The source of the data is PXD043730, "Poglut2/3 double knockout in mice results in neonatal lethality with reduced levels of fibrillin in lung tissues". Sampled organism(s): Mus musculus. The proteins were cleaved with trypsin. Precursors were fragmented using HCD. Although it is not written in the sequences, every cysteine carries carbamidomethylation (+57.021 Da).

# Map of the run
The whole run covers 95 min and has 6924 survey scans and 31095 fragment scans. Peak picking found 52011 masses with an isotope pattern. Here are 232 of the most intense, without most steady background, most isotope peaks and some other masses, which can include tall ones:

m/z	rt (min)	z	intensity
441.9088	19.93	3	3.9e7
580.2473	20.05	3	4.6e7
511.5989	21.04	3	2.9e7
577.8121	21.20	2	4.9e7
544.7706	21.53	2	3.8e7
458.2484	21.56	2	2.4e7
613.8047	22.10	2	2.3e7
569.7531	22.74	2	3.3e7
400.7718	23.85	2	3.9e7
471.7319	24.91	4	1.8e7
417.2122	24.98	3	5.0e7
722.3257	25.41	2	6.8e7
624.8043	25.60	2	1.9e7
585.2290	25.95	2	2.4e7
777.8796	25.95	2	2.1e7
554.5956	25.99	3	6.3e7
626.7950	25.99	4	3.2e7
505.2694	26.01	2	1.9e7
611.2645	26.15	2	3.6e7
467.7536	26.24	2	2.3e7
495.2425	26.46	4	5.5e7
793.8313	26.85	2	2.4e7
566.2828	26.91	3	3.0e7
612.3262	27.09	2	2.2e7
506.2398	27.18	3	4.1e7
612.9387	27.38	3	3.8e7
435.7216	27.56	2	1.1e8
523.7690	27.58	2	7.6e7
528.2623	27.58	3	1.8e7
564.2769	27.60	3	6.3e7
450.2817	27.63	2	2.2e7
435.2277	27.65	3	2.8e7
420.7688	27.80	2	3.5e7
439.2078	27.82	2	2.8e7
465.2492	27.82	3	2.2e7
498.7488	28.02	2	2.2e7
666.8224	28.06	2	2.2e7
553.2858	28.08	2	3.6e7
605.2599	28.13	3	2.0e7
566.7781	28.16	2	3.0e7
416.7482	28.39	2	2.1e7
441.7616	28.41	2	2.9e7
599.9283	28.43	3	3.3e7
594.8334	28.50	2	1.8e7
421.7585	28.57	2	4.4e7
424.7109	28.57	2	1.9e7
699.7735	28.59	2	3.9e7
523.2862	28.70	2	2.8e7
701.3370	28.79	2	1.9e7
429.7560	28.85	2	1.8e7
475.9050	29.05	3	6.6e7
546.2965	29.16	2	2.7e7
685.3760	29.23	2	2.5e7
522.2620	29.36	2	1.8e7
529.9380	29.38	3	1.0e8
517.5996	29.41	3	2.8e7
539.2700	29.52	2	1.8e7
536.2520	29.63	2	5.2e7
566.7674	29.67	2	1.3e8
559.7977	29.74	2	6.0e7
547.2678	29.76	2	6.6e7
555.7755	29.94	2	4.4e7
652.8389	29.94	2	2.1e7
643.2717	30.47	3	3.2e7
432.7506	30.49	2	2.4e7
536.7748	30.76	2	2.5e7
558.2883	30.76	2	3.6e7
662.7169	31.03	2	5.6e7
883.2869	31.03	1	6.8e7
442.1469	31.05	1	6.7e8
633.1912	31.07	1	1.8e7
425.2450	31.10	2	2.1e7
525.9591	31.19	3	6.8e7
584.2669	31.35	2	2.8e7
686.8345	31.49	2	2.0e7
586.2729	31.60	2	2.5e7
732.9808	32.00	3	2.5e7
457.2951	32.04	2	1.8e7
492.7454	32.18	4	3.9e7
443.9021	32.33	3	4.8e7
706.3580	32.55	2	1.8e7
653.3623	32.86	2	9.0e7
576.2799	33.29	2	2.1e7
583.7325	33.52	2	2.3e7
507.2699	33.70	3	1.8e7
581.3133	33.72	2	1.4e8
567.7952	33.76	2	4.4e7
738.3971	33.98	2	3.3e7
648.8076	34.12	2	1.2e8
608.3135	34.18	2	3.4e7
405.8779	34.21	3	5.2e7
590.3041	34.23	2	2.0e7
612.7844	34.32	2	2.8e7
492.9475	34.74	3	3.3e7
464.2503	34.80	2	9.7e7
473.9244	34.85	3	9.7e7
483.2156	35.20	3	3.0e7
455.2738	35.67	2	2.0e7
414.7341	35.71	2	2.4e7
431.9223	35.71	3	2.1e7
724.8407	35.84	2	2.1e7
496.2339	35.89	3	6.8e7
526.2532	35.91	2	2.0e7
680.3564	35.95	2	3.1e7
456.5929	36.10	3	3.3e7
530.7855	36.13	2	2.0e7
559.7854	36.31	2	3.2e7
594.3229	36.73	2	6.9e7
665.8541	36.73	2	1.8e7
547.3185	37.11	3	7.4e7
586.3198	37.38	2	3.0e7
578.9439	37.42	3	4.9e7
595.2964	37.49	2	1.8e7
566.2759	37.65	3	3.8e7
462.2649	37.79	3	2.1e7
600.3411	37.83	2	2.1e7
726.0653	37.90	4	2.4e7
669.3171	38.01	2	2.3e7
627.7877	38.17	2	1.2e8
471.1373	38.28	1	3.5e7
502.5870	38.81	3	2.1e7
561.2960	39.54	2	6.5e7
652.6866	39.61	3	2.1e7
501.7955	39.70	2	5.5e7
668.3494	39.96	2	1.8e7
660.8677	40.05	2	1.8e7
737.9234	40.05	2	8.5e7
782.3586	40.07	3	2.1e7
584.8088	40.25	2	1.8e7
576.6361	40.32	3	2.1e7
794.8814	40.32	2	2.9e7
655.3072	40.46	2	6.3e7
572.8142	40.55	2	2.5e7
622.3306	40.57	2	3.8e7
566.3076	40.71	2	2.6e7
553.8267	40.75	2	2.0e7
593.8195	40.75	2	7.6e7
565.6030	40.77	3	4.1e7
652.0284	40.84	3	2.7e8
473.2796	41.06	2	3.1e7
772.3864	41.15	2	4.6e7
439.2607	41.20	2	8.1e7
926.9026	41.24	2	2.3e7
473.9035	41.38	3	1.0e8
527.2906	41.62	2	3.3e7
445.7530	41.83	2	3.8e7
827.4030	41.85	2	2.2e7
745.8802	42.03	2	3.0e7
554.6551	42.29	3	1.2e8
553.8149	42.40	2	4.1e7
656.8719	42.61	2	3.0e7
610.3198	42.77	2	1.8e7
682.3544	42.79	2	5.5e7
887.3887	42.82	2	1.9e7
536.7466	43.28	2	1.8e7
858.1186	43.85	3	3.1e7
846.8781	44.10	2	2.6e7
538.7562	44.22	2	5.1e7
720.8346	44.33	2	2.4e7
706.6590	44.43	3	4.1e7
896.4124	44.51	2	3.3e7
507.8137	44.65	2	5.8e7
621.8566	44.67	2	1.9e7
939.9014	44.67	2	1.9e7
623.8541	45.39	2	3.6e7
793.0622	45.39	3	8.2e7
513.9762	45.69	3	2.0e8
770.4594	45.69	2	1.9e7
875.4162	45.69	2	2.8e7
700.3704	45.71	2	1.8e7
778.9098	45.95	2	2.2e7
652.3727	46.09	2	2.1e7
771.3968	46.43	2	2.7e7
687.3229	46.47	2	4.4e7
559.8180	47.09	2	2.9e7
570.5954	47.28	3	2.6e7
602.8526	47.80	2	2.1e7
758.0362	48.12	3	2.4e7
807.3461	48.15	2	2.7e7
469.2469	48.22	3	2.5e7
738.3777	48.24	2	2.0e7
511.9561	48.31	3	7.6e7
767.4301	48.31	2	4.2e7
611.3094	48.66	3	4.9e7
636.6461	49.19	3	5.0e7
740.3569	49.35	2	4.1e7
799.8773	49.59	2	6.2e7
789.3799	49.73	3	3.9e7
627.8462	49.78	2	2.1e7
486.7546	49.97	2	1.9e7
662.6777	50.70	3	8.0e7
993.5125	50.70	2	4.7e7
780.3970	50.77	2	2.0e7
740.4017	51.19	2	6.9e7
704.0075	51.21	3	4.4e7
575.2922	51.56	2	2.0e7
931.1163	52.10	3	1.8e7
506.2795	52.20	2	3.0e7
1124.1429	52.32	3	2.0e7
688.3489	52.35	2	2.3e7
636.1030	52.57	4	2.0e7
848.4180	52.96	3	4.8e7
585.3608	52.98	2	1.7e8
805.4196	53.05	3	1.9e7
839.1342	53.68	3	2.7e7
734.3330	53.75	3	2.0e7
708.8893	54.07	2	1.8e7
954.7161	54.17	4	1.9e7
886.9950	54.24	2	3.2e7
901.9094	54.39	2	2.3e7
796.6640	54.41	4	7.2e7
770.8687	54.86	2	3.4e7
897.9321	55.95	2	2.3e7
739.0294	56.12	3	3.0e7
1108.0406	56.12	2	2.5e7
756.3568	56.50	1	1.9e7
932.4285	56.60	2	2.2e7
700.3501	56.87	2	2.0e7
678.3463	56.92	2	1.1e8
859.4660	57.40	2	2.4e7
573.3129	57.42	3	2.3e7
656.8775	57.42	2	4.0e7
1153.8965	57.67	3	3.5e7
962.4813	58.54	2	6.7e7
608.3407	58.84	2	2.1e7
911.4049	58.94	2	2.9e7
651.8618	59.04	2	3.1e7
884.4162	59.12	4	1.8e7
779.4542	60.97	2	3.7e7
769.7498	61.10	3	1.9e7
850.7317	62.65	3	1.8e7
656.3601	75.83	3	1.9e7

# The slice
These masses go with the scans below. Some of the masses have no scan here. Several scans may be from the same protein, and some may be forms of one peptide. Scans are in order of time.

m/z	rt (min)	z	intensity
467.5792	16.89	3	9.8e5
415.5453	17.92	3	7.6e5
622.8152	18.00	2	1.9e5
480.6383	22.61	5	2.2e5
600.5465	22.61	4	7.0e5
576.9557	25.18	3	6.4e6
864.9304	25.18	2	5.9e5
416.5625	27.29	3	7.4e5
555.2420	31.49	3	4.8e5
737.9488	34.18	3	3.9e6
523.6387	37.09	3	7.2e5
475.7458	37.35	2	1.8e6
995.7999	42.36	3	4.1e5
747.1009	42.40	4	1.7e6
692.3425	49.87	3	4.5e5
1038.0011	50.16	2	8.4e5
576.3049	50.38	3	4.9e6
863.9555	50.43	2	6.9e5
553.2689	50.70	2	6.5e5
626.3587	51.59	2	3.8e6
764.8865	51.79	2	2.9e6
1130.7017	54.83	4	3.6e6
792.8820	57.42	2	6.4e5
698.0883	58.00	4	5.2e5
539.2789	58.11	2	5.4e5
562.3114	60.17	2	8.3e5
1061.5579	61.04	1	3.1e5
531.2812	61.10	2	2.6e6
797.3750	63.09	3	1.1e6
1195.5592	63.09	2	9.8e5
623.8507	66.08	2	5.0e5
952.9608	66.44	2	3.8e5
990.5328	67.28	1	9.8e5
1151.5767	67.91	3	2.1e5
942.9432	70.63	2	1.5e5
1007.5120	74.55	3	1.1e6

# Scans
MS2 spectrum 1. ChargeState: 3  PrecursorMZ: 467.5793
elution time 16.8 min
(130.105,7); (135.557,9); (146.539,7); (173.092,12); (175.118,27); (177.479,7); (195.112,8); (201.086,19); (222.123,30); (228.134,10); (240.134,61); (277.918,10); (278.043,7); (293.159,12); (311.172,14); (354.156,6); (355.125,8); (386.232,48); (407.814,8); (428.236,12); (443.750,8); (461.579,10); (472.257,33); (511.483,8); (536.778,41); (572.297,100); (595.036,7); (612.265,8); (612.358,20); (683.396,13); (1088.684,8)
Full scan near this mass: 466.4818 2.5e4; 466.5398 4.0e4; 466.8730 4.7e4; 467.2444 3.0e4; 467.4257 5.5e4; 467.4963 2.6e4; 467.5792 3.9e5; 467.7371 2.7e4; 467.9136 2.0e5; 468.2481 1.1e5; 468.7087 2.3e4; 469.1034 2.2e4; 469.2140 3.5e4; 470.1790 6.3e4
Proposed peptide: EKAEGDAAALNRR
Chance of being right: 99%
Alternative assignments: -
Fragment ions: 572.297 is y(11)^2+, 240.134 is b(2)-H2O, 386.232 is y(7)^2+, 536.778 is y(10)^2+, 472.257 is y(9)^2+, 175.118 is y(1), 612.358 is y(5)-NH3, 201.086 is internal AE, 311.172 is b(3)-H2O, 683.396 is y(6)-NH3, 173.092 is internal AE-CO, 428.236 is y(3)-NH3, 461.579 is parent-H2O^3+, 228.134 is internal LN, 443.750 is y(8)^2+, 612.265 is b(6)-H2O

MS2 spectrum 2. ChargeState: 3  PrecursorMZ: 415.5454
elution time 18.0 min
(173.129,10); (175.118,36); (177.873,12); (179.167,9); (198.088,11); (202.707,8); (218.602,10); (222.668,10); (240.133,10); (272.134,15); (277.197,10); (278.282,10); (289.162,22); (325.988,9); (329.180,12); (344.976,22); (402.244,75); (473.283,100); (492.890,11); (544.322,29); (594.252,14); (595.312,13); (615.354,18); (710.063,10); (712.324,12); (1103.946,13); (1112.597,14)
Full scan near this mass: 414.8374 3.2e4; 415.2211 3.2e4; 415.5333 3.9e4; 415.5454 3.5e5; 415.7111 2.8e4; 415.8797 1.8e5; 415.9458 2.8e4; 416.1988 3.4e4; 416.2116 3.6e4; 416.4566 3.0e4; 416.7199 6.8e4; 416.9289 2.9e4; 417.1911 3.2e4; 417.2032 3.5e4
Proposed peptide: EKAEGDAAALNR
Chance of being right: 99%
Alternative assignments: -
Fragment ions: 473.283 is y(4), 402.244 is y(3), 175.118 is y(1), 544.322 is y(5), 289.162 is y(2), 615.354 is y(6), 272.134 is y(2)-NH3, 329.180 is b(3), 240.133 is b(2)-H2O

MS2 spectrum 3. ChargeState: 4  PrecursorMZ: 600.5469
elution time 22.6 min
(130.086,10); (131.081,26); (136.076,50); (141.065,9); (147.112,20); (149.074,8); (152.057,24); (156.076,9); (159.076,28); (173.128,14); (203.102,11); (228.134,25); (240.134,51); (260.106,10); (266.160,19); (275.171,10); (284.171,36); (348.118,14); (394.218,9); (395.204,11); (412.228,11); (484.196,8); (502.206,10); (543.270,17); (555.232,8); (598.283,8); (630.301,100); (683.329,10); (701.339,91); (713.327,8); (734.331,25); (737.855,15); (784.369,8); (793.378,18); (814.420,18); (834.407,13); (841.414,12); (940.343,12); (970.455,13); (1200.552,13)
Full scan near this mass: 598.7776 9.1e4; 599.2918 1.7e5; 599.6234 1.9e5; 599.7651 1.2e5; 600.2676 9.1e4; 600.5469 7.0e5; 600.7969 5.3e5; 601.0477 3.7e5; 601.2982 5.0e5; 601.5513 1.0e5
Proposed peptide: GTVQTEEKPREDSQLASMQHK
Chance of being right: 90%
Alternative assignments: -
Fragment ions: 630.301 is y(5), 701.339 is y(6), 240.134 is b(3)-H2O, 284.171 is y(2), 159.076 is b(2), 131.081 is a(2), 228.134 is internal VQ, 147.112 is y(1), 266.160 is y(2)-H2O, 814.420 is y(7), 793.378 is b(14)^2+, 543.270 is y(4), 395.204 is y(3)-NH3, 412.228 is y(3), 260.106 is internal MQ, 683.329 is y(6)-H2O, 130.086 is y(1)-NH3, 394.218 is y(3)-H2O, 141.065 is b(2)-H2O, 484.196 is internal SMQH, 598.283 is b(6)-H2O, 784.369 is b(14)-H2O^2+

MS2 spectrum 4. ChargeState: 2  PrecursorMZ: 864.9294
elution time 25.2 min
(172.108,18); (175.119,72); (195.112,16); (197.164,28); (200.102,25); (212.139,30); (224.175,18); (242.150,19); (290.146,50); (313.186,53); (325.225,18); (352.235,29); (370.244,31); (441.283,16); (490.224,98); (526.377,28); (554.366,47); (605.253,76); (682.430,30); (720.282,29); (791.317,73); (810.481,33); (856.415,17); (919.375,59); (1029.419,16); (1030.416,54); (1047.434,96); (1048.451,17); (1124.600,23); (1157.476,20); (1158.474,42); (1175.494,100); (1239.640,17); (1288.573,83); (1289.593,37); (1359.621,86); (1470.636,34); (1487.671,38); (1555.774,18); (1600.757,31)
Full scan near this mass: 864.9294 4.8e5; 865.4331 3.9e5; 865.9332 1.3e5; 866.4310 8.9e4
Proposed peptide: KIQALQQQADDAEDR
Chance of being right: 99%
Alternative assignments: -
Fragment ions: 1175.494 is y(10), 490.224 is y(4), 1047.434 is y(9), 1359.621 is y(12), 1288.573 is y(11), 605.253 is y(5), 791.317 is y(7), 175.119 is y(1), 919.375 is y(8), 1030.416 is y(9)-NH3, 313.186 is internal IQA, 290.146 is y(2), 554.366 is b(5), 1158.474 is y(10)-NH3, 1487.671 is y(13), 1470.636 is y(13)-NH3, 810.481 is b(7), 370.244 is b(3), 1600.757 is y(14), 682.430 is b(6), 720.282 is y(6), 352.235 is b(3)-H2O, 200.102 is internal QA, 1124.600 is b(10), 1157.476 is y(10)-H2O, 242.150 is internal IQ, 224.175 is b(2)-H2O, 172.108 is internal QA-CO, 856.415 is parent-NH3^2+, 1239.640 is b(11), 1029.419 is y(9)-H2O, 441.283 is b(4)

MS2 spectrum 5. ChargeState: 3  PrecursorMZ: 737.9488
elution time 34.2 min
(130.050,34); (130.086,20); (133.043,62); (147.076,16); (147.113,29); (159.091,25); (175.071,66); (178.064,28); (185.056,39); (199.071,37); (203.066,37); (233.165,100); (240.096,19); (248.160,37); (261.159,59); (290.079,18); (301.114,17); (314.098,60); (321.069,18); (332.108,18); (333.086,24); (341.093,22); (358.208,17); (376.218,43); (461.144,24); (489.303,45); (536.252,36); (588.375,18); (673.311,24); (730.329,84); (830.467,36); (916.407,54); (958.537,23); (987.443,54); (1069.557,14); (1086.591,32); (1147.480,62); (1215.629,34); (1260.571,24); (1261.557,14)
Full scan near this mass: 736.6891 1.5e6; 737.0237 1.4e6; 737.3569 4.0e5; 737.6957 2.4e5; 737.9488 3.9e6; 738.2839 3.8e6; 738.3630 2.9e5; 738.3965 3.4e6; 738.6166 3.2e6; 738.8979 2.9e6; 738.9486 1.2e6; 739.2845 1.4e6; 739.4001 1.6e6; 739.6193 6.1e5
Proposed peptide: DSECCGDQLCAWGHCTQK
Chance of being right: 98%
Alternative assignments: -
Fragment ions: 730.329 is y(6), 175.071 is a(2), 1147.480 is y(9), 133.043 is imm C(cam), 314.098 is b(3)-H2O, 987.443 is y(8), 916.407 is y(7), 376.218 is y(3), 185.056 is b(2)-H2O, 203.066 is b(2), 536.252 is y(4), 147.113 is y(1), 159.091 is imm W, 333.086 is internal CGD, 673.311 is y(5), 1260.571 is y(10), 461.144 is internal CGDQ, 130.086 is y(1)-NH3, 290.079 is internal EC, 332.108 is b(3), 321.069 is internal CC, 358.208 is y(3)-H2O, 301.114 is internal GDQ
Likely also present: FLEQQNQVLQTK [z=2] - 248.160 is y(2), 261.159 is b(2), 489.303 is y(4), 588.375 is y(5), 830.467 is y(7), 958.537 is y(8), 1086.591 is y(9), 1215.629 is y(10)

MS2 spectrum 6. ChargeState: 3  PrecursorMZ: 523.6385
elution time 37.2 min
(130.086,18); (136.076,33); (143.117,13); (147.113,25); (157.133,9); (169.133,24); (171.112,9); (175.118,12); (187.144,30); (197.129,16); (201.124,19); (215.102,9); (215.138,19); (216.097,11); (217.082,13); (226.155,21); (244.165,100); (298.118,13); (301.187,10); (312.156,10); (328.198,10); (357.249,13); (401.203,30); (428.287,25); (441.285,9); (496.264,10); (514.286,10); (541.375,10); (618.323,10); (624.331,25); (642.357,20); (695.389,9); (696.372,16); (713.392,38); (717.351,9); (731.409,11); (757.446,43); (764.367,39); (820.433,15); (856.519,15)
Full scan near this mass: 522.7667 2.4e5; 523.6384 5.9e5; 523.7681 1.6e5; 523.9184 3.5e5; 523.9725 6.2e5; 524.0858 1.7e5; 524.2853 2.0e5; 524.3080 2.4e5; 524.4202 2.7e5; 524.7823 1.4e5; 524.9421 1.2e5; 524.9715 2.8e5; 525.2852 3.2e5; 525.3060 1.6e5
Proposed peptide: KAQLNSAVDTIALPK
Chance of being right: 99%
Alternative assignments: -
Fragment ions: 244.165 is y(2), 757.446 is y(7), 713.392 is b(7), 401.203 is internal DTIA, 187.144 is internal TI-CO, 428.287 is y(4), 147.113 is y(1), 226.155 is y(2)-H2O, 642.357 is b(6), 215.138 is internal TI, 130.086 is y(1)-NH3, 696.372 is b(7)-NH3, 197.129 is internal TI-H2O, 856.519 is y(8), 143.117 is internal AV-CO, 217.082 is internal DT, 357.249 is y(3), 328.198 is b(3), 541.375 is y(5), 695.389 is b(7)-H2O, 441.285 is b(4), 215.102 is internal VD, 171.112 is internal AV

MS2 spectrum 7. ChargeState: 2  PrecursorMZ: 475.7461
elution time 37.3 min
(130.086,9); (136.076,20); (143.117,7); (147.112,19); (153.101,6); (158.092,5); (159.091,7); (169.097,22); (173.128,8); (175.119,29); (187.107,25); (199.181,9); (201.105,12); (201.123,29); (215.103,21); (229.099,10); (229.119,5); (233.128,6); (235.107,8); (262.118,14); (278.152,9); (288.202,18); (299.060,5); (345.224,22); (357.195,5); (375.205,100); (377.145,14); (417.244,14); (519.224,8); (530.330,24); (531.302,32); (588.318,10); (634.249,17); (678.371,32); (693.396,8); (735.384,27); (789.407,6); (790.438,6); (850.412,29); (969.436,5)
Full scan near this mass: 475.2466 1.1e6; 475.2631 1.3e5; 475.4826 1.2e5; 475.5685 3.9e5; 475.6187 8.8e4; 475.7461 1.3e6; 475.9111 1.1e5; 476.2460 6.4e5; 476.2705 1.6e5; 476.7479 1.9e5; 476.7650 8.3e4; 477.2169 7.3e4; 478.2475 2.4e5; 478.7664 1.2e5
Proposed peptide: GSQFWAVR
Chance of being right: 95%
Alternative assignments: -
Fragment ions: 678.371 is y(5), 531.302 is y(4), 175.119 is y(1), 345.224 is y(3), 159.091 is imm W, 789.407 is y(6)-NH3, 158.092 is y(1)-NH3
Likely also present: VDFNVPMK [z=2] - 147.112 is y(1), 215.103 is b(2), 278.152 is y(2), 375.205 is y(3), 588.318 is y(5), 735.384 is y(6), 850.412 is y(7)

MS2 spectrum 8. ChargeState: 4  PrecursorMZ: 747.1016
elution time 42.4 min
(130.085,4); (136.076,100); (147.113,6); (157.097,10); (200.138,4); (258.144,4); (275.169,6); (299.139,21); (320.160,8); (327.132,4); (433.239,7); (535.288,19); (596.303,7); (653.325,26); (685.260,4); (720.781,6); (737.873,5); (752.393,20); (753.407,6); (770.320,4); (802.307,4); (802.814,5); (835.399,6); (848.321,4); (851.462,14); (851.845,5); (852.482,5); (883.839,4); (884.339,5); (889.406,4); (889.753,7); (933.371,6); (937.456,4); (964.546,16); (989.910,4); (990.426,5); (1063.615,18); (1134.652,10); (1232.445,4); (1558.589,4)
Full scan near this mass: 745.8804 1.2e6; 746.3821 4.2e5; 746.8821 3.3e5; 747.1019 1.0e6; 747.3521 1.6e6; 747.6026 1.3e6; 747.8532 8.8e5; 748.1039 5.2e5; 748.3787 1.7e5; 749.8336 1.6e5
Proposed peptide: GVYYDENCDRDNVNHAVLVVGYGTQK
Chance of being right: 90%
Alternative assignments: -
Fragment ions: 136.076 is imm Y, 653.325 is y(6), 299.139 is internal YY-CO, 752.393 is y(7), 1063.615 is y(10), 964.546 is y(9), 851.462 is y(8), 157.097 is b(2), 1134.652 is y(11), 320.160 is b(3), 596.303 is y(5), 433.239 is y(4), 147.113 is y(1), 275.169 is y(2), 258.144 is y(2)-NH3, 130.085 is y(1)-NH3, 685.260 is b(11)-H2O^2+, 327.132 is internal YY, 889.406 is y(23)^3+

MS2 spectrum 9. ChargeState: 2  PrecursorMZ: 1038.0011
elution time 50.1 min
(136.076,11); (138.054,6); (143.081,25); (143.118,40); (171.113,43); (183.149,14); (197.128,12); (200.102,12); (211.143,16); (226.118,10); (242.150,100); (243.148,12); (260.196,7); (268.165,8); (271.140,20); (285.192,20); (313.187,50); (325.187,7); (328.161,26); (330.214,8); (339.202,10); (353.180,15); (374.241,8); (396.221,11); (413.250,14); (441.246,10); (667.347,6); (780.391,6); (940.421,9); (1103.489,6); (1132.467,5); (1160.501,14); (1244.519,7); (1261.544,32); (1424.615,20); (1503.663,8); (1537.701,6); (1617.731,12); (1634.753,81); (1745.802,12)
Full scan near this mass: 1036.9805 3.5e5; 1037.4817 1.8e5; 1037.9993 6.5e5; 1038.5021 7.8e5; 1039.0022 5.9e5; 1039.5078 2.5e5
Proposed peptide: GIAAQPLYTGYCNYENKI
Chance of being right: 99%
Alternative assignments: -
Fragment ions: 242.150 is b(3), 1634.753 is y(13), 313.187 is b(4), 171.113 is b(2), 143.118 is a(2), 1261.544 is y(10), 143.081 is internal AA, 1424.615 is y(11), 271.140 is internal AAQ, 285.192 is a(4), 211.143 is internal PL, 183.149 is internal PL-CO, 1160.501 is y(9), 413.250 is a(5), 1617.731 is y(13)-NH3, 200.102 is internal AQ, 1745.802 is y(14)-NH3, 136.076 is imm Y, 339.202 is internal QPL, 226.118 is internal QP, 441.246 is b(5), 940.421 is y(7), 374.241 is y(3), 1244.519 is y(10)-NH3, 260.196 is y(2), 1103.489 is y(8), 780.391 is y(6), 1537.701 is y(12)

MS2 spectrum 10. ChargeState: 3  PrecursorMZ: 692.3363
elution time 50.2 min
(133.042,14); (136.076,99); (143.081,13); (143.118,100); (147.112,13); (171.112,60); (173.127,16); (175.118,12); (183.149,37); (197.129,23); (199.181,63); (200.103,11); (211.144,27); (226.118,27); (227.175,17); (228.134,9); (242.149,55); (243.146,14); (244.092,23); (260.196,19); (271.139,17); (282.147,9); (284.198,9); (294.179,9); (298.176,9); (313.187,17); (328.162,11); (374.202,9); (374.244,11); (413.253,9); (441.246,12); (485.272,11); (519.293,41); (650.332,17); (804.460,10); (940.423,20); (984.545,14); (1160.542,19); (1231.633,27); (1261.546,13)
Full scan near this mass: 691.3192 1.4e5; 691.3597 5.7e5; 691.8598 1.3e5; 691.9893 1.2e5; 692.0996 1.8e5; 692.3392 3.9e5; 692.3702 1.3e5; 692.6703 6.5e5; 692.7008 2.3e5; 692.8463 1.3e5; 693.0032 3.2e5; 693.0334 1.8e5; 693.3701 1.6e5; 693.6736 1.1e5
The same neutral mass as scan 9, at another charge and at about the same time. Shared peaks include scan 9's b(2), b(3), b(4), b(5), y(2), y(3), y(7) and y(10).
Proposed peptide: GIAAQPLYTGYCNYENKI
Chance of being right: 90%
Alternative assignments: -
Fragment ions: 143.118 is a(2), 136.076 is imm Y, 171.112 is b(2), 242.149 is b(3), 183.149 is internal PL-CO, 226.118 is internal QP, 211.144 is internal PL, 244.092 is internal EN, 940.423 is y(7), 260.196 is y(2), 271.139 is internal AAQ, 313.187 is b(4), 133.042 is imm C(cam), 243.146 is internal NK, 1261.546 is y(10), 143.081 is internal AA, 441.246 is b(5), 485.272 is y(4)-H2O, 200.103 is internal AQ, 374.244 is y(3), 413.253 is a(5)

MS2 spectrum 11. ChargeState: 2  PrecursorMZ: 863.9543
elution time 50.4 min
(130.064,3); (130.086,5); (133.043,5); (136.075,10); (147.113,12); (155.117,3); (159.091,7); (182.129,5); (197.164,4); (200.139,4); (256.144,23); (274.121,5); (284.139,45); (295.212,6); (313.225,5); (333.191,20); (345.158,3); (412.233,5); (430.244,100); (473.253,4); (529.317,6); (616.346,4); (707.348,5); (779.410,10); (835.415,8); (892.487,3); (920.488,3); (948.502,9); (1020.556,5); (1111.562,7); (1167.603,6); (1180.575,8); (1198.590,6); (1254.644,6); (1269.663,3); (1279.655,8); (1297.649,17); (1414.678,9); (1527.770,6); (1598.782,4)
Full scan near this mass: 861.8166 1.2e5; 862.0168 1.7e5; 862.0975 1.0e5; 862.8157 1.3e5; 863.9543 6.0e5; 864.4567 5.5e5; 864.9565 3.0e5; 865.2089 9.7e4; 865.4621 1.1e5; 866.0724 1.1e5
Proposed peptide: KALCSFQIYSVPWK
Chance of being right: 99%
Alternative assignments: -
Fragment ions: 430.244 is y(3), 284.139 is internal PW, 256.144 is internal PW-CO, 333.191 is y(2), 1297.649 is b(11), 147.113 is y(1), 779.410 is y(6), 136.075 is imm Y, 1414.678 is y(11), 948.502 is b(8), 1180.575 is b(10)-H2O, 835.415 is b(7), 1279.655 is b(11)-H2O, 1111.562 is b(9), 159.091 is imm W, 1254.644 is y(10), 1198.590 is b(10), 1527.770 is y(12), 1167.603 is y(9), 529.317 is y(4), 295.212 is b(3)-H2O, 130.086 is y(1)-NH3, 412.233 is y(3)-H2O, 274.121 is internal LC, 133.043 is imm C(cam), 313.225 is b(3), 1020.556 is y(8), 707.348 is b(6), 182.129 is b(2)-H2O, 616.346 is y(5), 473.253 is b(4), 1598.782 is y(13), 200.139 is b(2), 1269.663 is a(11), 892.487 is y(7), 345.158 is internal ALC

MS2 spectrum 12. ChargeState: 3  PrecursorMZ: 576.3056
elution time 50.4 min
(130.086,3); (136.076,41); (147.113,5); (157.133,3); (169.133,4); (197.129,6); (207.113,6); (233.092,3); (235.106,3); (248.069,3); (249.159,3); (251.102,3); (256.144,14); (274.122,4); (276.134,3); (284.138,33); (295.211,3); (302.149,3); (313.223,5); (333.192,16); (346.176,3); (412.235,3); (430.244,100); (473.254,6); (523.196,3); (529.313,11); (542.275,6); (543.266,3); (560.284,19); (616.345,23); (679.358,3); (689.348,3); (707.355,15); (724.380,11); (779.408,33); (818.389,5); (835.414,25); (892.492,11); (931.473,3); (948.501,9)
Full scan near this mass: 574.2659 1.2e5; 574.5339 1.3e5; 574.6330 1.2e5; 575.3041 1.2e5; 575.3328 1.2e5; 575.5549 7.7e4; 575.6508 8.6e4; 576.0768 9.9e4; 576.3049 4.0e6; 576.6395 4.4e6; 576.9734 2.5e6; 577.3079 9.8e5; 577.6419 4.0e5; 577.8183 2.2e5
Same neutral mass as scan 11, in a different charge state and at about the same time. Recurring here: scan 11's b(8), y(1), y(2), y(3), y(4), y(5), y(6) and y(7).
Proposed peptide: KALCSFQIYSVPWK
Chance of being right: 99%
Alternative assignments: -
Fragment ions: 430.244 is y(3), 136.076 is imm Y, 779.408 is y(6), 284.138 is internal PW, 835.414 is b(7), 616.345 is y(5), 560.284 is b(5), 333.192 is y(2), 707.355 is b(6), 256.144 is internal PW-CO, 892.492 is y(7), 529.313 is y(4), 948.501 is b(8), 542.275 is b(5)-H2O, 473.254 is b(4), 197.129 is internal VP, 207.113 is y(3)-NH3^2+, 313.223 is b(3), 147.113 is y(1), 818.389 is b(7)-NH3, 274.122 is internal LC, 169.133 is internal VP-CO, 276.134 is internal FQ, 523.196 is internal CSFQ, 412.235 is y(3)-H2O, 295.211 is b(3)-H2O, 931.473 is b(8)-NH3, 248.069 is internal CS, 679.358 is a(6), 233.092 is internal YS-H2O, 689.348 is b(6)-H2O, 251.102 is internal YS, 130.086 is y(1)-NH3, 235.106 is internal SF

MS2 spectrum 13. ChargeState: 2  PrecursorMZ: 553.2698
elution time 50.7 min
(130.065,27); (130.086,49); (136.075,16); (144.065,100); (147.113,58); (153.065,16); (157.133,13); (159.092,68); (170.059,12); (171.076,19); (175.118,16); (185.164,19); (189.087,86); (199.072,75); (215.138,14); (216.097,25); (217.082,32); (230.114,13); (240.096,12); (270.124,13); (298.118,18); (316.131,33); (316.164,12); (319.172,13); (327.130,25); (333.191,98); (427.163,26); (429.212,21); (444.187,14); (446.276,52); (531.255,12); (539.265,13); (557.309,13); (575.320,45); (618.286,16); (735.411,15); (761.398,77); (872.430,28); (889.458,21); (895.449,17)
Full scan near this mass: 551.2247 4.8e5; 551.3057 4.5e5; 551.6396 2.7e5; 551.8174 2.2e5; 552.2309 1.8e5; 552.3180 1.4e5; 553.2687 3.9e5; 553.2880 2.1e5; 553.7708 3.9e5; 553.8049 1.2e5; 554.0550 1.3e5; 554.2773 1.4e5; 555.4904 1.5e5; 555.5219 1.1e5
Proposed peptide: DTQWELWK
Chance of being right: 99%
Alternative assignments: -
Fragment ions: 333.191 is y(2), 189.087 is a(2), 761.398 is y(5), 199.072 is b(2)-H2O, 159.092 is imm W, 147.113 is y(1), 446.276 is y(3), 130.086 is y(1)-NH3, 575.320 is y(4), 316.131 is internal WE, 217.082 is b(2), 872.430 is y(6)-NH3, 327.130 is b(3)-H2O, 429.212 is internal WEL, 889.458 is y(6), 298.118 is internal WE-H2O, 444.187 is internal QWE, 557.309 is y(4)-H2O, 230.114 is internal TQ, 316.164 is y(2)-NH3

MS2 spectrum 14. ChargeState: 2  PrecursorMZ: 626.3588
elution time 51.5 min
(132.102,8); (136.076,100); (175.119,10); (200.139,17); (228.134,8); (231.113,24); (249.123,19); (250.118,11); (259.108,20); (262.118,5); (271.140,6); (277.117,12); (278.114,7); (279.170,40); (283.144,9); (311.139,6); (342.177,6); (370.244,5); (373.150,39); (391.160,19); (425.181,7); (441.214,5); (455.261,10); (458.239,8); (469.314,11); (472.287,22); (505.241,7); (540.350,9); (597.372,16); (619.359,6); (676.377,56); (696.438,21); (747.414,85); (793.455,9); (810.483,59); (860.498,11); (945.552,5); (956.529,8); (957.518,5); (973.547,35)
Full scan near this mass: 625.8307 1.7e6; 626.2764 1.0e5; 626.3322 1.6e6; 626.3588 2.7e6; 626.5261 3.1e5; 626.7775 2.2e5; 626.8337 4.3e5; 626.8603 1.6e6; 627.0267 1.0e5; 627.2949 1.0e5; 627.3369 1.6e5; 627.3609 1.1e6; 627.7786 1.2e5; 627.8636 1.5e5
Proposed peptide: KQLVAGVNYFL
Chance of being right: 99%
Alternative assignments: -
Fragment ions: 136.076 is imm Y, 810.483 is b(8), 279.170 is y(2), 973.547 is b(9), 696.438 is b(7), 597.372 is b(6), 250.118 is internal NY-CO, 469.314 is b(4), 283.144 is internal YF-CO, 540.350 is b(5), 793.455 is b(8)-NH3, 132.102 is y(1), 228.134 is internal VAG, 956.529 is b(9)-NH3, 425.181 is internal NYF, 278.114 is internal NY, 311.139 is internal YF, 271.140 is internal GVN, 342.177 is internal AGVN, 370.244 is b(3), 945.552 is a(9)

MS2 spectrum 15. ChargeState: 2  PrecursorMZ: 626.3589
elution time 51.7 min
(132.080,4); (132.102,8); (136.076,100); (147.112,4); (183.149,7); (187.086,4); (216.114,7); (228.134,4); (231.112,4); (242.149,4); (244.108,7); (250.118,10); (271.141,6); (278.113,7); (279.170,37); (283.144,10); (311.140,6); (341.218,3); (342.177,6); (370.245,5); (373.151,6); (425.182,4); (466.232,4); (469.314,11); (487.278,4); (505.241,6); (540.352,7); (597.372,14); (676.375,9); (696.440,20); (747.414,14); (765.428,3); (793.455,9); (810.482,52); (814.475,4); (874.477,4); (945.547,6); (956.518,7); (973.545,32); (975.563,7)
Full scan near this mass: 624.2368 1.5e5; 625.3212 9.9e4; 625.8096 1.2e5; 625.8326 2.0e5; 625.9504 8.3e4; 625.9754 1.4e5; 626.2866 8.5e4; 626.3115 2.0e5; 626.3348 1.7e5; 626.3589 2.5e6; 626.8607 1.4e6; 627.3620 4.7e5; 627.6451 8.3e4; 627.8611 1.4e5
Same precursor as scan 14 and at about the same time. Recurring here: scan 14's b(4), b(5), b(6), b(7), b(8), b(9), y(1) and y(2).
Proposed peptide: KQLVAGVNYFL
Chance of being right: 99%
Alternative assignments: -
Fragment ions: 136.076 is imm Y, 810.482 is b(8), 279.170 is y(2), 973.545 is b(9), 696.440 is b(7), 597.372 is b(6), 469.314 is b(4), 283.144 is internal YF-CO, 250.118 is internal NY-CO, 793.455 is b(8)-NH3, 132.102 is y(1), 540.352 is b(5), 278.113 is internal NY, 956.518 is b(9)-NH3, 311.140 is internal YF, 271.141 is internal GVN, 945.547 is a(9), 342.177 is internal AGVN, 370.245 is b(3), 487.278 is b(9)^2+, 425.182 is internal NYF, 242.149 is internal QL, 228.134 is internal VAG, 341.218 is internal QLV

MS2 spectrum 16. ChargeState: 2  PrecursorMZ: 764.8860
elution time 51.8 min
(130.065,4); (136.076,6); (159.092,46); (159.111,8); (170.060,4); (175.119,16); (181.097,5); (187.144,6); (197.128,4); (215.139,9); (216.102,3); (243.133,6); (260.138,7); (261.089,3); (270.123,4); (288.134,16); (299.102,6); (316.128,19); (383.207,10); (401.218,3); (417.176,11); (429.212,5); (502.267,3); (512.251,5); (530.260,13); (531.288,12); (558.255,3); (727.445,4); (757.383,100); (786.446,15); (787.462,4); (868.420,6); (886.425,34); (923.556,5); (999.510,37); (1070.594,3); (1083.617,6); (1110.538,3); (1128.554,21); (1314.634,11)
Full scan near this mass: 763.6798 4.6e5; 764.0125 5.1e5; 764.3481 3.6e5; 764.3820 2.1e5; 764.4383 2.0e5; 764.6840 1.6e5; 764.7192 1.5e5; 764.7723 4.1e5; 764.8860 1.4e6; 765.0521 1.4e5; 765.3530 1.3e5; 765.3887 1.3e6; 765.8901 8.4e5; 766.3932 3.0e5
Proposed peptide: ITWELEPEGALDR
Chance of being right: 99%
Alternative assignments: -
Fragment ions: 757.383 is y(7), 159.092 is imm W, 999.510 is y(9), 886.425 is y(8), 1128.554 is y(10), 316.128 is internal WE, 288.134 is internal TW, 175.119 is y(1), 530.260 is b(4), 531.288 is y(5), 417.176 is internal TWE, 1314.634 is y(11), 383.207 is b(3)-H2O, 215.139 is b(2), 260.138 is internal TW-CO, 187.144 is a(2), 243.133 is internal EL, 868.420 is y(8)-H2O, 429.212 is internal WEL, 512.251 is b(4)-H2O, 197.128 is b(2)-H2O, 270.123 is internal TW-H2O, 502.267 is a(4), 558.255 is internal WELE, 401.218 is b(3), 1110.538 is y(10)-H2O

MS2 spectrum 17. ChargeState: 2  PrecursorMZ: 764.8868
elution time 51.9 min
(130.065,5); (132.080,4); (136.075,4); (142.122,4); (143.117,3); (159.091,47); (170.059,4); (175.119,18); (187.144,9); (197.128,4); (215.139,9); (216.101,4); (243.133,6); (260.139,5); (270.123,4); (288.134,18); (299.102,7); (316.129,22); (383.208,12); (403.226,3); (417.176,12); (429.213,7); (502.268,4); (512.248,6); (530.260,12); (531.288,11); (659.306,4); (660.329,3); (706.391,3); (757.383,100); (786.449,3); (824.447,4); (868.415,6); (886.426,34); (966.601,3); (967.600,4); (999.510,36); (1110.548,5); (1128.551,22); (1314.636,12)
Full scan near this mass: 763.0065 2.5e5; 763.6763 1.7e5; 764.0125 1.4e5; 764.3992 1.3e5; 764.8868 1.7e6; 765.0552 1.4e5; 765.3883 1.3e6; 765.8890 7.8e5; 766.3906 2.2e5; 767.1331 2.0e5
The same precursor as scan 16 and at about the same time. Recurring here: scan 16's b(4), y(1), y(5), y(7), y(8), y(9), y(10) and y(11).
Proposed peptide: ITWELEPEGALDR
Chance of being right: 99%
Alternative assignments: -
Fragment ions: 757.383 is y(7), 159.091 is imm W, 999.510 is y(9), 886.426 is y(8), 1128.551 is y(10), 316.129 is internal WE, 288.134 is internal TW, 175.119 is y(1), 1314.636 is y(11), 530.260 is b(4), 417.176 is internal TWE, 383.208 is b(3)-H2O, 531.288 is y(5), 187.144 is a(2), 215.139 is b(2), 429.213 is internal WEL, 868.415 is y(8)-H2O, 512.248 is b(4)-H2O, 243.133 is internal EL, 260.139 is internal TW-CO, 1110.548 is y(10)-H2O, 270.123 is internal TW-H2O, 502.268 is a(4), 197.128 is b(2)-H2O, 403.226 is y(3), 660.329 is y(6)

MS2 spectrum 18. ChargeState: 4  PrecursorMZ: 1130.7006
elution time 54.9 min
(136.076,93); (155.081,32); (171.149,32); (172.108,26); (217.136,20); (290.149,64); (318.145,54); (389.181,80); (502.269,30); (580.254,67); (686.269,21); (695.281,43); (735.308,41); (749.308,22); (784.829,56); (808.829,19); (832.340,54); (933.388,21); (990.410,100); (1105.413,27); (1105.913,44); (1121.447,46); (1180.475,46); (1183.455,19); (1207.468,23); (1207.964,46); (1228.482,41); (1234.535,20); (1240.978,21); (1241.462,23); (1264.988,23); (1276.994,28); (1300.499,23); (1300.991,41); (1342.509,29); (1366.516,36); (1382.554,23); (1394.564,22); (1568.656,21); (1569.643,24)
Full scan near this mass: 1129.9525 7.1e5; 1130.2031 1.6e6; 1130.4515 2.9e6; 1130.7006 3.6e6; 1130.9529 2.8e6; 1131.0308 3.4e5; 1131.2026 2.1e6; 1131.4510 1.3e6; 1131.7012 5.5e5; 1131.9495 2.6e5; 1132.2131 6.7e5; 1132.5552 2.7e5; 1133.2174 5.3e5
Proposed peptide: not identified

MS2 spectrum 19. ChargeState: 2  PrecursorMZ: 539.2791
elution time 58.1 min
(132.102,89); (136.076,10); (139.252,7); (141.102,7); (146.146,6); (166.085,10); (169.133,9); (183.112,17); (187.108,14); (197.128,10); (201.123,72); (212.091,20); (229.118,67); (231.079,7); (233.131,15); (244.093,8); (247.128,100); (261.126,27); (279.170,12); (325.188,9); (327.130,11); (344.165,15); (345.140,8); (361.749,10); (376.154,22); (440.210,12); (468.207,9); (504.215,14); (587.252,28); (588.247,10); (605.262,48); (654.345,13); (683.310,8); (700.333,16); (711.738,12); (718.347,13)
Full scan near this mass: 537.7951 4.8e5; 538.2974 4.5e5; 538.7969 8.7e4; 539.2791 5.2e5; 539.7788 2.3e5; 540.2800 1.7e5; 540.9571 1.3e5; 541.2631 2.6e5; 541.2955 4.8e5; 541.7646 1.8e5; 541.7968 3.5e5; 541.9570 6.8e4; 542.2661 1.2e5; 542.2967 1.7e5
Proposed peptide: M[Oxidation]LDQTLLDL
Chance of being right: 99%
Alternative assignments: -
Fragment ions: 247.128 is y(2), 132.102 is y(1), 229.118 is y(2)-H2O, 605.262 is b(5), 587.252 is b(5)-H2O, 261.126 is b(2), 376.154 is b(3), 700.333 is b(6)-H2O, 233.131 is a(2), 504.215 is b(4), 654.345 is b(6)-CH4SO, 718.347 is b(6), 327.130 is internal DQT-H2O, 197.128 is b(2)-CH4SO, 345.140 is internal DQT, 244.093 is internal DQ

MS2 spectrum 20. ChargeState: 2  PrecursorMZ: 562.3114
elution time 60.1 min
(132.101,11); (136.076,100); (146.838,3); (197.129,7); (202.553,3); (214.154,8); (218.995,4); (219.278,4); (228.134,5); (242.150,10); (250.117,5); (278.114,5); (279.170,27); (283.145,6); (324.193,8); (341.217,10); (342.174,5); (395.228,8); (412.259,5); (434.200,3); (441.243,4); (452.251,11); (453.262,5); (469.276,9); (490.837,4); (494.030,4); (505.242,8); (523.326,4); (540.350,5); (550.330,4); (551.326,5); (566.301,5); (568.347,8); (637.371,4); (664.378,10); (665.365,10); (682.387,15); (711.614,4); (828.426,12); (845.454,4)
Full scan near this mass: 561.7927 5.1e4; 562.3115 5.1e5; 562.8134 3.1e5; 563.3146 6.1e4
Compared with scan 14, the neutral mass is about 128.09 Da lighter. The peaks in common include that scan's y(1) and y(2). Shifted by that mass: that scan's b(3) to 242.150 (b(2) here), b(4) to 341.217 (b(3) here), b(5) to 412.259 (b(4) here), b(6) to 469.276 (b(5) here), b(7) to 568.347 (b(6) here).
Proposed peptide: QLVAGVNYFL
Chance of being right: 99%
Alternative assignments: -
Fragment ions: 136.076 is imm Y, 279.170 is y(2), 682.387 is b(7), 828.426 is b(8)-NH3, 132.101 is y(1), 452.251 is b(5)-NH3, 242.150 is b(2), 665.365 is b(7)-NH3, 664.378 is b(7)-H2O, 341.217 is b(3), 469.276 is b(5), 395.228 is b(4)-NH3, 324.193 is b(3)-NH3, 568.347 is b(6), 214.154 is a(2), 540.350 is a(6), 278.114 is internal NY, 250.117 is internal NY-CO, 342.174 is internal AGVN, 228.134 is internal VAG, 412.259 is b(4), 551.326 is b(6)-NH3, 550.330 is b(6)-H2O, 845.454 is b(8), 434.200 is internal GVNY

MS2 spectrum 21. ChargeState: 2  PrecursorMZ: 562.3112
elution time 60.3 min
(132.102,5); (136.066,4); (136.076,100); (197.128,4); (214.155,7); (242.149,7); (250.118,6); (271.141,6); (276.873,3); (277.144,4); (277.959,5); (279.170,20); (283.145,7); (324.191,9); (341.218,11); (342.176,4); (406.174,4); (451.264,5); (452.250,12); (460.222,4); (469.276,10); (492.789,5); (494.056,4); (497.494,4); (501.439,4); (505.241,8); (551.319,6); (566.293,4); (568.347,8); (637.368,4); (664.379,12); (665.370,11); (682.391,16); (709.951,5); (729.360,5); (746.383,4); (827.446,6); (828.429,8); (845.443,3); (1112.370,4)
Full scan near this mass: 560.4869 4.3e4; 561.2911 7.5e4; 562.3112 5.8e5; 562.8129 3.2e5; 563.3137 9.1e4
Same precursor as scan 20 and at about the same time. The peaks in common include that scan's b(2), b(3), b(5), b(6), b(7), b(8), y(1) and y(2).
Proposed peptide: QLVAGVNYFL
Chance of being right: 99%
Alternative assignments: -
Fragment ions: 136.076 is imm Y, 279.170 is y(2), 682.391 is b(7), 664.379 is b(7)-H2O, 452.250 is b(5)-NH3, 341.218 is b(3), 469.276 is b(5), 324.191 is b(3)-NH3, 828.429 is b(8)-NH3, 568.347 is b(6), 242.149 is b(2), 214.155 is a(2), 271.141 is internal GVN, 827.446 is b(8)-H2O, 551.319 is b(6)-NH3, 451.264 is b(5)-H2O, 132.102 is y(1), 342.176 is internal AGVN, 845.443 is b(8)

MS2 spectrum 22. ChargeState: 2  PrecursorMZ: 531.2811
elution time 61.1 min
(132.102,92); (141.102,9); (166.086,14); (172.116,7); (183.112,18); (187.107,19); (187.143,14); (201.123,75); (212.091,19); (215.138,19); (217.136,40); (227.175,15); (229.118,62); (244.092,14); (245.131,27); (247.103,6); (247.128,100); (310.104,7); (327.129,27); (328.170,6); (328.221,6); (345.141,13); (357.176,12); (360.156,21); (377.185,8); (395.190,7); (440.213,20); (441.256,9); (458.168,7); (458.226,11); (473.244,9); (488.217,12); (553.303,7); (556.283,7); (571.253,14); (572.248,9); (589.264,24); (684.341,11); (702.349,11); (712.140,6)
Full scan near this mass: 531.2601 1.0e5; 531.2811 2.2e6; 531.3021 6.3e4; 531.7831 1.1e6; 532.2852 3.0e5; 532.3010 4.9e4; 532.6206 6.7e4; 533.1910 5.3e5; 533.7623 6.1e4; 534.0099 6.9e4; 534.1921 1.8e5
Relative to scan 19, the neutral mass is about 16.00 Da lighter. The peaks in common include scan 19's y(1) and y(2). Shifted by that mass: scan 19's b(2) to 245.131, b(3) to 360.156, b(4) to 488.217, b(5) to 589.264, b(6) to 702.349.
Proposed peptide: MLDQTLLDL
Chance of being right: 99%
Alternative assignments: -
Fragment ions: 247.128 is y(2), 132.102 is y(1), 229.118 is y(2)-H2O, 217.136 is a(2), 245.131 is b(2), 327.129 is internal DQT-H2O, 589.264 is b(5), 360.156 is b(3), 215.138 is internal TL, 227.175 is internal LL, 571.253 is b(5)-H2O, 187.143 is internal TL-CO, 244.092 is internal DQ, 345.141 is internal DQT, 357.176 is internal LDQ, 488.217 is b(4), 702.349 is b(6), 458.226 is internal LDQT, 684.341 is b(6)-H2O, 328.221 is internal TLL

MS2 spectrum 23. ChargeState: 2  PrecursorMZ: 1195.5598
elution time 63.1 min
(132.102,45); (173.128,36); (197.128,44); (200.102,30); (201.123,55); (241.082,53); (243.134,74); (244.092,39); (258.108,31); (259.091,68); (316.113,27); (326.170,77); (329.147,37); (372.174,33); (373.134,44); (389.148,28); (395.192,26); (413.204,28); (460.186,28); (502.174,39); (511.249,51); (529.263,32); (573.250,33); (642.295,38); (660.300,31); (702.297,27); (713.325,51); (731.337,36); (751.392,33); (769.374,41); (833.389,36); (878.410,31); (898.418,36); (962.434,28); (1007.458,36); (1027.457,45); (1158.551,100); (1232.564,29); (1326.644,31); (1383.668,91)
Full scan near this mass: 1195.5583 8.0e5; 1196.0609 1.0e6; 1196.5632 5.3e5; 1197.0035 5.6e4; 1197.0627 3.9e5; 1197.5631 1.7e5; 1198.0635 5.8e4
Proposed peptide: SLAQEMAFEGPAPVESLGGEEEI
Chance of being right: 99%
Alternative assignments: -
Fragment ions: 1158.551 is y(11), 1383.668 is y(14), 326.170 is internal PVE, 243.134 is y(2)-H2O, 259.091 is internal EE, 201.123 is b(2), 241.082 is internal EE-H2O, 713.325 is b(7)-H2O, 511.249 is b(5)-H2O, 132.102 is y(1), 373.134 is internal GGEE, 197.128 is internal PV, 244.092 is internal GGE, 642.295 is b(6)-H2O, 329.147 is internal AQE, 731.337 is b(7), 173.128 is a(2), 1007.458 is b(9), 833.389 is y(8), 372.174 is y(3)-H2O, 529.263 is b(5), 660.300 is b(6), 878.410 is b(8), 258.108 is internal QE, 1326.644 is y(13), 200.102 is internal AQ, 1232.564 is b(12), 413.204 is internal PVES, 962.434 is y(9), 460.186 is internal AQEM, 389.148 is internal QEM, 316.113 is internal GEE

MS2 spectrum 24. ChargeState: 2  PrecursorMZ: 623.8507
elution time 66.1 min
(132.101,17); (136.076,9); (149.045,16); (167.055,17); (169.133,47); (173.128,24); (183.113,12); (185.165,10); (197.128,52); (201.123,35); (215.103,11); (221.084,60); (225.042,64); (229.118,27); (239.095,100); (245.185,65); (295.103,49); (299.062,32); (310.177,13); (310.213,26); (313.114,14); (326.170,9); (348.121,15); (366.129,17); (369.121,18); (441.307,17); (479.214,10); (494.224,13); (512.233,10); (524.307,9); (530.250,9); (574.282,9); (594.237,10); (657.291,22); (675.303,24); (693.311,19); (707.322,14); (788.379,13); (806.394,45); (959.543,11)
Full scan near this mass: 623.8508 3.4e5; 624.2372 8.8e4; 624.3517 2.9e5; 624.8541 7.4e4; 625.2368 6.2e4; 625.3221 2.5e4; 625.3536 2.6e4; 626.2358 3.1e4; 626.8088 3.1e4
Proposed peptide: no reliable match

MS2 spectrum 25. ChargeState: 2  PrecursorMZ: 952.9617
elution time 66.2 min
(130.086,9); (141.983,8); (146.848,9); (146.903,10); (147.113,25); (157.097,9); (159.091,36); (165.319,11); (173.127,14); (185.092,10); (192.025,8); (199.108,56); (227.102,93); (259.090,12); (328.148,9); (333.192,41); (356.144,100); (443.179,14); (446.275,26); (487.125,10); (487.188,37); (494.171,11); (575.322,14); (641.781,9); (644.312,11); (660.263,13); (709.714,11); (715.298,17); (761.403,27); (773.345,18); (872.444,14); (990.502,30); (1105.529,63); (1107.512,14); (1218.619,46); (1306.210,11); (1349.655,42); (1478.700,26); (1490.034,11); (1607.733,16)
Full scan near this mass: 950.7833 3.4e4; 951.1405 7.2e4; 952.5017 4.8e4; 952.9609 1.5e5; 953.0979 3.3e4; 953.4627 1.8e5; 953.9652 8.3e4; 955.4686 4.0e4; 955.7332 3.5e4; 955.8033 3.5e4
Compared with scan 13, the neutral mass is about 799.38 Da heavier. Recurring here: that scan's y(1), y(2), y(3), y(4) and y(5).
Proposed peptide: LSPEEMLDTQWELWK
Chance of being right: 99%
Alternative assignments: -
Fragment ions: 356.144 is internal PEE, 227.102 is internal PE, 1105.529 is y(8), 199.108 is internal PE-CO, 1218.619 is y(9), 1349.655 is y(10), 333.192 is y(2), 487.188 is internal PEEM, 159.091 is imm W, 990.502 is y(7), 761.403 is y(5), 1478.700 is y(11), 446.275 is y(3), 147.113 is y(1), 715.298 is internal PEEMLD, 1607.733 is y(12), 575.322 is y(4), 173.127 is a(2), 443.179 is internal SPEE, 259.090 is internal EE, 185.092 is internal SP, 130.086 is y(1)-NH3, 157.097 is internal SP-CO

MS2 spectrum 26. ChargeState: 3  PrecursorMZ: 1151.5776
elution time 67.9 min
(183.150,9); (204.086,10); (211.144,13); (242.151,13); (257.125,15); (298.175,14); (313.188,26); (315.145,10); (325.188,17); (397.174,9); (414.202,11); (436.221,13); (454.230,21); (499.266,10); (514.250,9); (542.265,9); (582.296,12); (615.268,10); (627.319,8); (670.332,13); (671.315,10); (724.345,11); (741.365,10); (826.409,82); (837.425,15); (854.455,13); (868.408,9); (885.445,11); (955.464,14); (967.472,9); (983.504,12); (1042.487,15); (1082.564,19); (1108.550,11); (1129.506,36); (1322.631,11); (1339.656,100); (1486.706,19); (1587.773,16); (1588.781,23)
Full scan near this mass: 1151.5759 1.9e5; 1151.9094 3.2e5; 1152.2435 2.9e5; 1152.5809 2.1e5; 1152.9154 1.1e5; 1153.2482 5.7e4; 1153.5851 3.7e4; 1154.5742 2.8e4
Proposed peptide: no peptide assigned

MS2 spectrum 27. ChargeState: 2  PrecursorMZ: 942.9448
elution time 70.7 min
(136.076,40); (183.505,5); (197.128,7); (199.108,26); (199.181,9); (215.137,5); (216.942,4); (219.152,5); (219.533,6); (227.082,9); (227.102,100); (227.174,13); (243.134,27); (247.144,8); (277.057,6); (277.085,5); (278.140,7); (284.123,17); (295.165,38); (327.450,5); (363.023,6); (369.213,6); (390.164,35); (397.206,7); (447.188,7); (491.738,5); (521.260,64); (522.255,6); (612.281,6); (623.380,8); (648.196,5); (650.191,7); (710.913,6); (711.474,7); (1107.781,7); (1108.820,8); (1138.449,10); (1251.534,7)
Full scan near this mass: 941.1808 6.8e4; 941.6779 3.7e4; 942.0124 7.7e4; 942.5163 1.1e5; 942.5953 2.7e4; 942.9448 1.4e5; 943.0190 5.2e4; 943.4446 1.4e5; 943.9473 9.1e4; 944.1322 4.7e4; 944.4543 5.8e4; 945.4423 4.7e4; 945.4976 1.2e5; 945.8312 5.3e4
Proposed peptide: VFIMDNCEELIPEYL
Chance of being right: 85%
Alternative assignments: another sequence or form, 15%
Fragment ions: 521.260 is y(4), 136.076 is imm Y, 295.165 is y(2), 390.164 is internal PEY, 1138.449 is b(9), 247.144 is b(2), 1251.534 is b(10), 219.152 is a(2)

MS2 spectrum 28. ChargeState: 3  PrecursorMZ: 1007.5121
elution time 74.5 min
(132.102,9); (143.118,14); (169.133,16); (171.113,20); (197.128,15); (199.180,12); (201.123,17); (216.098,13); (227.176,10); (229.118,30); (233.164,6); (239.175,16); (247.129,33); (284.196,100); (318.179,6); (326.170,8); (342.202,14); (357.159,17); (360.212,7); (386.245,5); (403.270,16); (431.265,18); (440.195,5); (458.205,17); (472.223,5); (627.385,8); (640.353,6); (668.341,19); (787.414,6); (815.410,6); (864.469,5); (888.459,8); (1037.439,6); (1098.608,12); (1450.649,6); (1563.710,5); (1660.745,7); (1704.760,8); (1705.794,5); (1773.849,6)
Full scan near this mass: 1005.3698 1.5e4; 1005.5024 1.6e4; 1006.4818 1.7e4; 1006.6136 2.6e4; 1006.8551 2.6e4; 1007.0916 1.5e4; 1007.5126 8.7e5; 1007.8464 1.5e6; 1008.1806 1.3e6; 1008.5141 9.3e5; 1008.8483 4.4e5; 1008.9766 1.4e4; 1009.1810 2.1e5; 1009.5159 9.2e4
Proposed peptide: GLLFPVCTPLPVEGELCHDPTSQLLDL
Chance of being right: 90%
Alternative assignments: -
Fragment ions: 284.196 is b(3), 247.129 is y(2), 229.118 is y(2)-H2O, 171.113 is b(2), 668.341 is internal PVCTPL, 431.265 is b(4), 357.159 is internal PVC, 458.205 is internal PVCT, 169.133 is internal PV-CO, 403.270 is a(4), 197.128 is internal PV, 342.202 is y(3)-H2O, 143.118 is a(2), 216.098 is internal SQ, 199.180 is internal LL-CO, 1098.608 is b(10), 227.176 is internal LL, 132.102 is y(1), 326.170 is internal PVE, 888.459 is b(8), 627.385 is b(6), 360.212 is y(3), 787.414 is b(7), 472.223 is internal CTPL

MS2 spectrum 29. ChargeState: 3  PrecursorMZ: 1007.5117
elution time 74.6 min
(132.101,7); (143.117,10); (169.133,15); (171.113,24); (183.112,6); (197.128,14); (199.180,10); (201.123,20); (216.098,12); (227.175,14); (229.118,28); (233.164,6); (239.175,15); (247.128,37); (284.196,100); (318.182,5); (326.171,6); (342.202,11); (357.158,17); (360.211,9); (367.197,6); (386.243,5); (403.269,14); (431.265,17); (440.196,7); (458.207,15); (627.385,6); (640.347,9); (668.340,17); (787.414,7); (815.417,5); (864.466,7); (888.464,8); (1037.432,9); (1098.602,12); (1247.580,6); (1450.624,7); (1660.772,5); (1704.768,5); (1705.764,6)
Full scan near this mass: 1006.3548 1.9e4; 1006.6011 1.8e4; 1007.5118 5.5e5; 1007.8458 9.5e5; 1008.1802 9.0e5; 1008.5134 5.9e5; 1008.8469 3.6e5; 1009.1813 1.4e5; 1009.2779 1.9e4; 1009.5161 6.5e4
The same precursor as scan 28 and at about the same time. Recurring here: that scan's b(4), b(6), b(7), b(8), b(10), y(1), y(2) and y(3).
Proposed peptide: GLLFPVCTPLPVEGELCHDPTSQLLDL
Chance of being right: 90%
Alternative assignments: -
Fragment ions: 284.196 is b(3), 247.128 is y(2), 229.118 is y(2)-H2O, 171.113 is b(2), 431.265 is b(4), 668.340 is internal PVCTPL, 357.158 is internal PVC, 458.207 is internal PVCT, 169.133 is internal PV-CO, 227.175 is internal LL, 197.128 is internal PV, 403.269 is a(4), 1098.602 is b(10), 216.098 is internal SQ, 342.202 is y(3)-H2O, 143.117 is a(2), 199.180 is internal LL-CO, 360.211 is y(3), 888.464 is b(8), 132.101 is y(1), 787.414 is b(7), 326.171 is internal PVE, 627.385 is b(6)

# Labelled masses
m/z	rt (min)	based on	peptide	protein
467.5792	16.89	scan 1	EKAEGDAAALNRR	Tpm4
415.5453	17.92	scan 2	EKAEGDAAALNR	Tpm4
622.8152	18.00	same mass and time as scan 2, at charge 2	EKAEGDAAALNR	Tpm4
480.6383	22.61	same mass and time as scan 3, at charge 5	GTVQTEEKPREDSQLASMQHK	Map4
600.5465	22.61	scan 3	GTVQTEEKPREDSQLASMQHK	Map4
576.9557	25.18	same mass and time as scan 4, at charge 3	KIQALQQQADDAEDR	Tpm4
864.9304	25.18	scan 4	KIQALQQQADDAEDR	Tpm4
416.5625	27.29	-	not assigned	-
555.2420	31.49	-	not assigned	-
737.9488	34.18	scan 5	DSECCGDQLCAWGHCTQK	Dkk3
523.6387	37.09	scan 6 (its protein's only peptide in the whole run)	KAQLNSAVDTIALPK	Mcpt8 (rests on one peptide)
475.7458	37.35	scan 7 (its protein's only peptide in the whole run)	GSQFWAVR	Mmp10 (rests on one peptide)
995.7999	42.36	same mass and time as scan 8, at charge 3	GVYYDENCDRDNVNHAVLVVGYGTQK	Ctsk
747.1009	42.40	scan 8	GVYYDENCDRDNVNHAVLVVGYGTQK	Ctsk
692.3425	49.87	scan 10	GIAAQPLYTGYCNYENKI	Hexb
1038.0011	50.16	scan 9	GIAAQPLYTGYCNYENKI	Hexb
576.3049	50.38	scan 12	KALCSFQIYSVPWK	Cst3
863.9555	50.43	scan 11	KALCSFQIYSVPWK	Cst3
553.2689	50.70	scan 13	DTQWELWK	Ctsk
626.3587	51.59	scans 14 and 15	KQLVAGVNYFL	Cst3
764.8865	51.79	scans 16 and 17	ITWELEPEGALDR	Dkk3
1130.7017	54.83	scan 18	not assigned	-
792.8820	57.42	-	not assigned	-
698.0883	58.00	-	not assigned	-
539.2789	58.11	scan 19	M[Oxidation]LDQTLLDL	Tpm3 (or a close relative)
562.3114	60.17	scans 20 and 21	QLVAGVNYFL	Cst3
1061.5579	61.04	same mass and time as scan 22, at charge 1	MLDQTLLDL	Tpm3 (or a close relative)
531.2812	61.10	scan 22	MLDQTLLDL	Tpm3 (or a close relative)
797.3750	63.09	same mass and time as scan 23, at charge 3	SLAQEMAFEGPAPVESLGGEEEI	Dkk3
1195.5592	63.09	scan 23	SLAQEMAFEGPAPVESLGGEEEI	Dkk3
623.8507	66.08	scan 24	not assigned	-
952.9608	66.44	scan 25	LSPEEMLDTQWELWK	Ctsk
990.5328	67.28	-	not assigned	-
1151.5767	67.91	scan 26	not assigned	-
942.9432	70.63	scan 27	VFIMDNCEELIPEYL	Hsp90aa1
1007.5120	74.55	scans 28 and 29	GLLFPVCTPLPVEGELCHDPTSQLLDL	Dkk3

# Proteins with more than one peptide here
- Scans 1, 2 and 4: 3 peptides of Tropomyosin alpha-4 chain (Tpm4, Q6IRU2). These scans cover residues 13-27 and 43-55 of its 248 residues.
- Scans 5, 16, 17, 23, 28 and 29: 4 peptides of Dickkopf-related protein 3 (Dkk3, Q9QUN9). These scans cover residues 181-198, 225-264 and 327-349 of its 349 residues.
- Scans 8, 13 and 25: 3 peptides of Cathepsin K (Ctsk, P55097). These scans cover residues 16-30 and 262-287 of its 329 residues.
- Scans 11, 12, 14, 15, 20 and 21: 3 peptides of Cystatin-C (Cst3, P21460). These scans cover residues 74-84 and 114-127 of its 140 residues.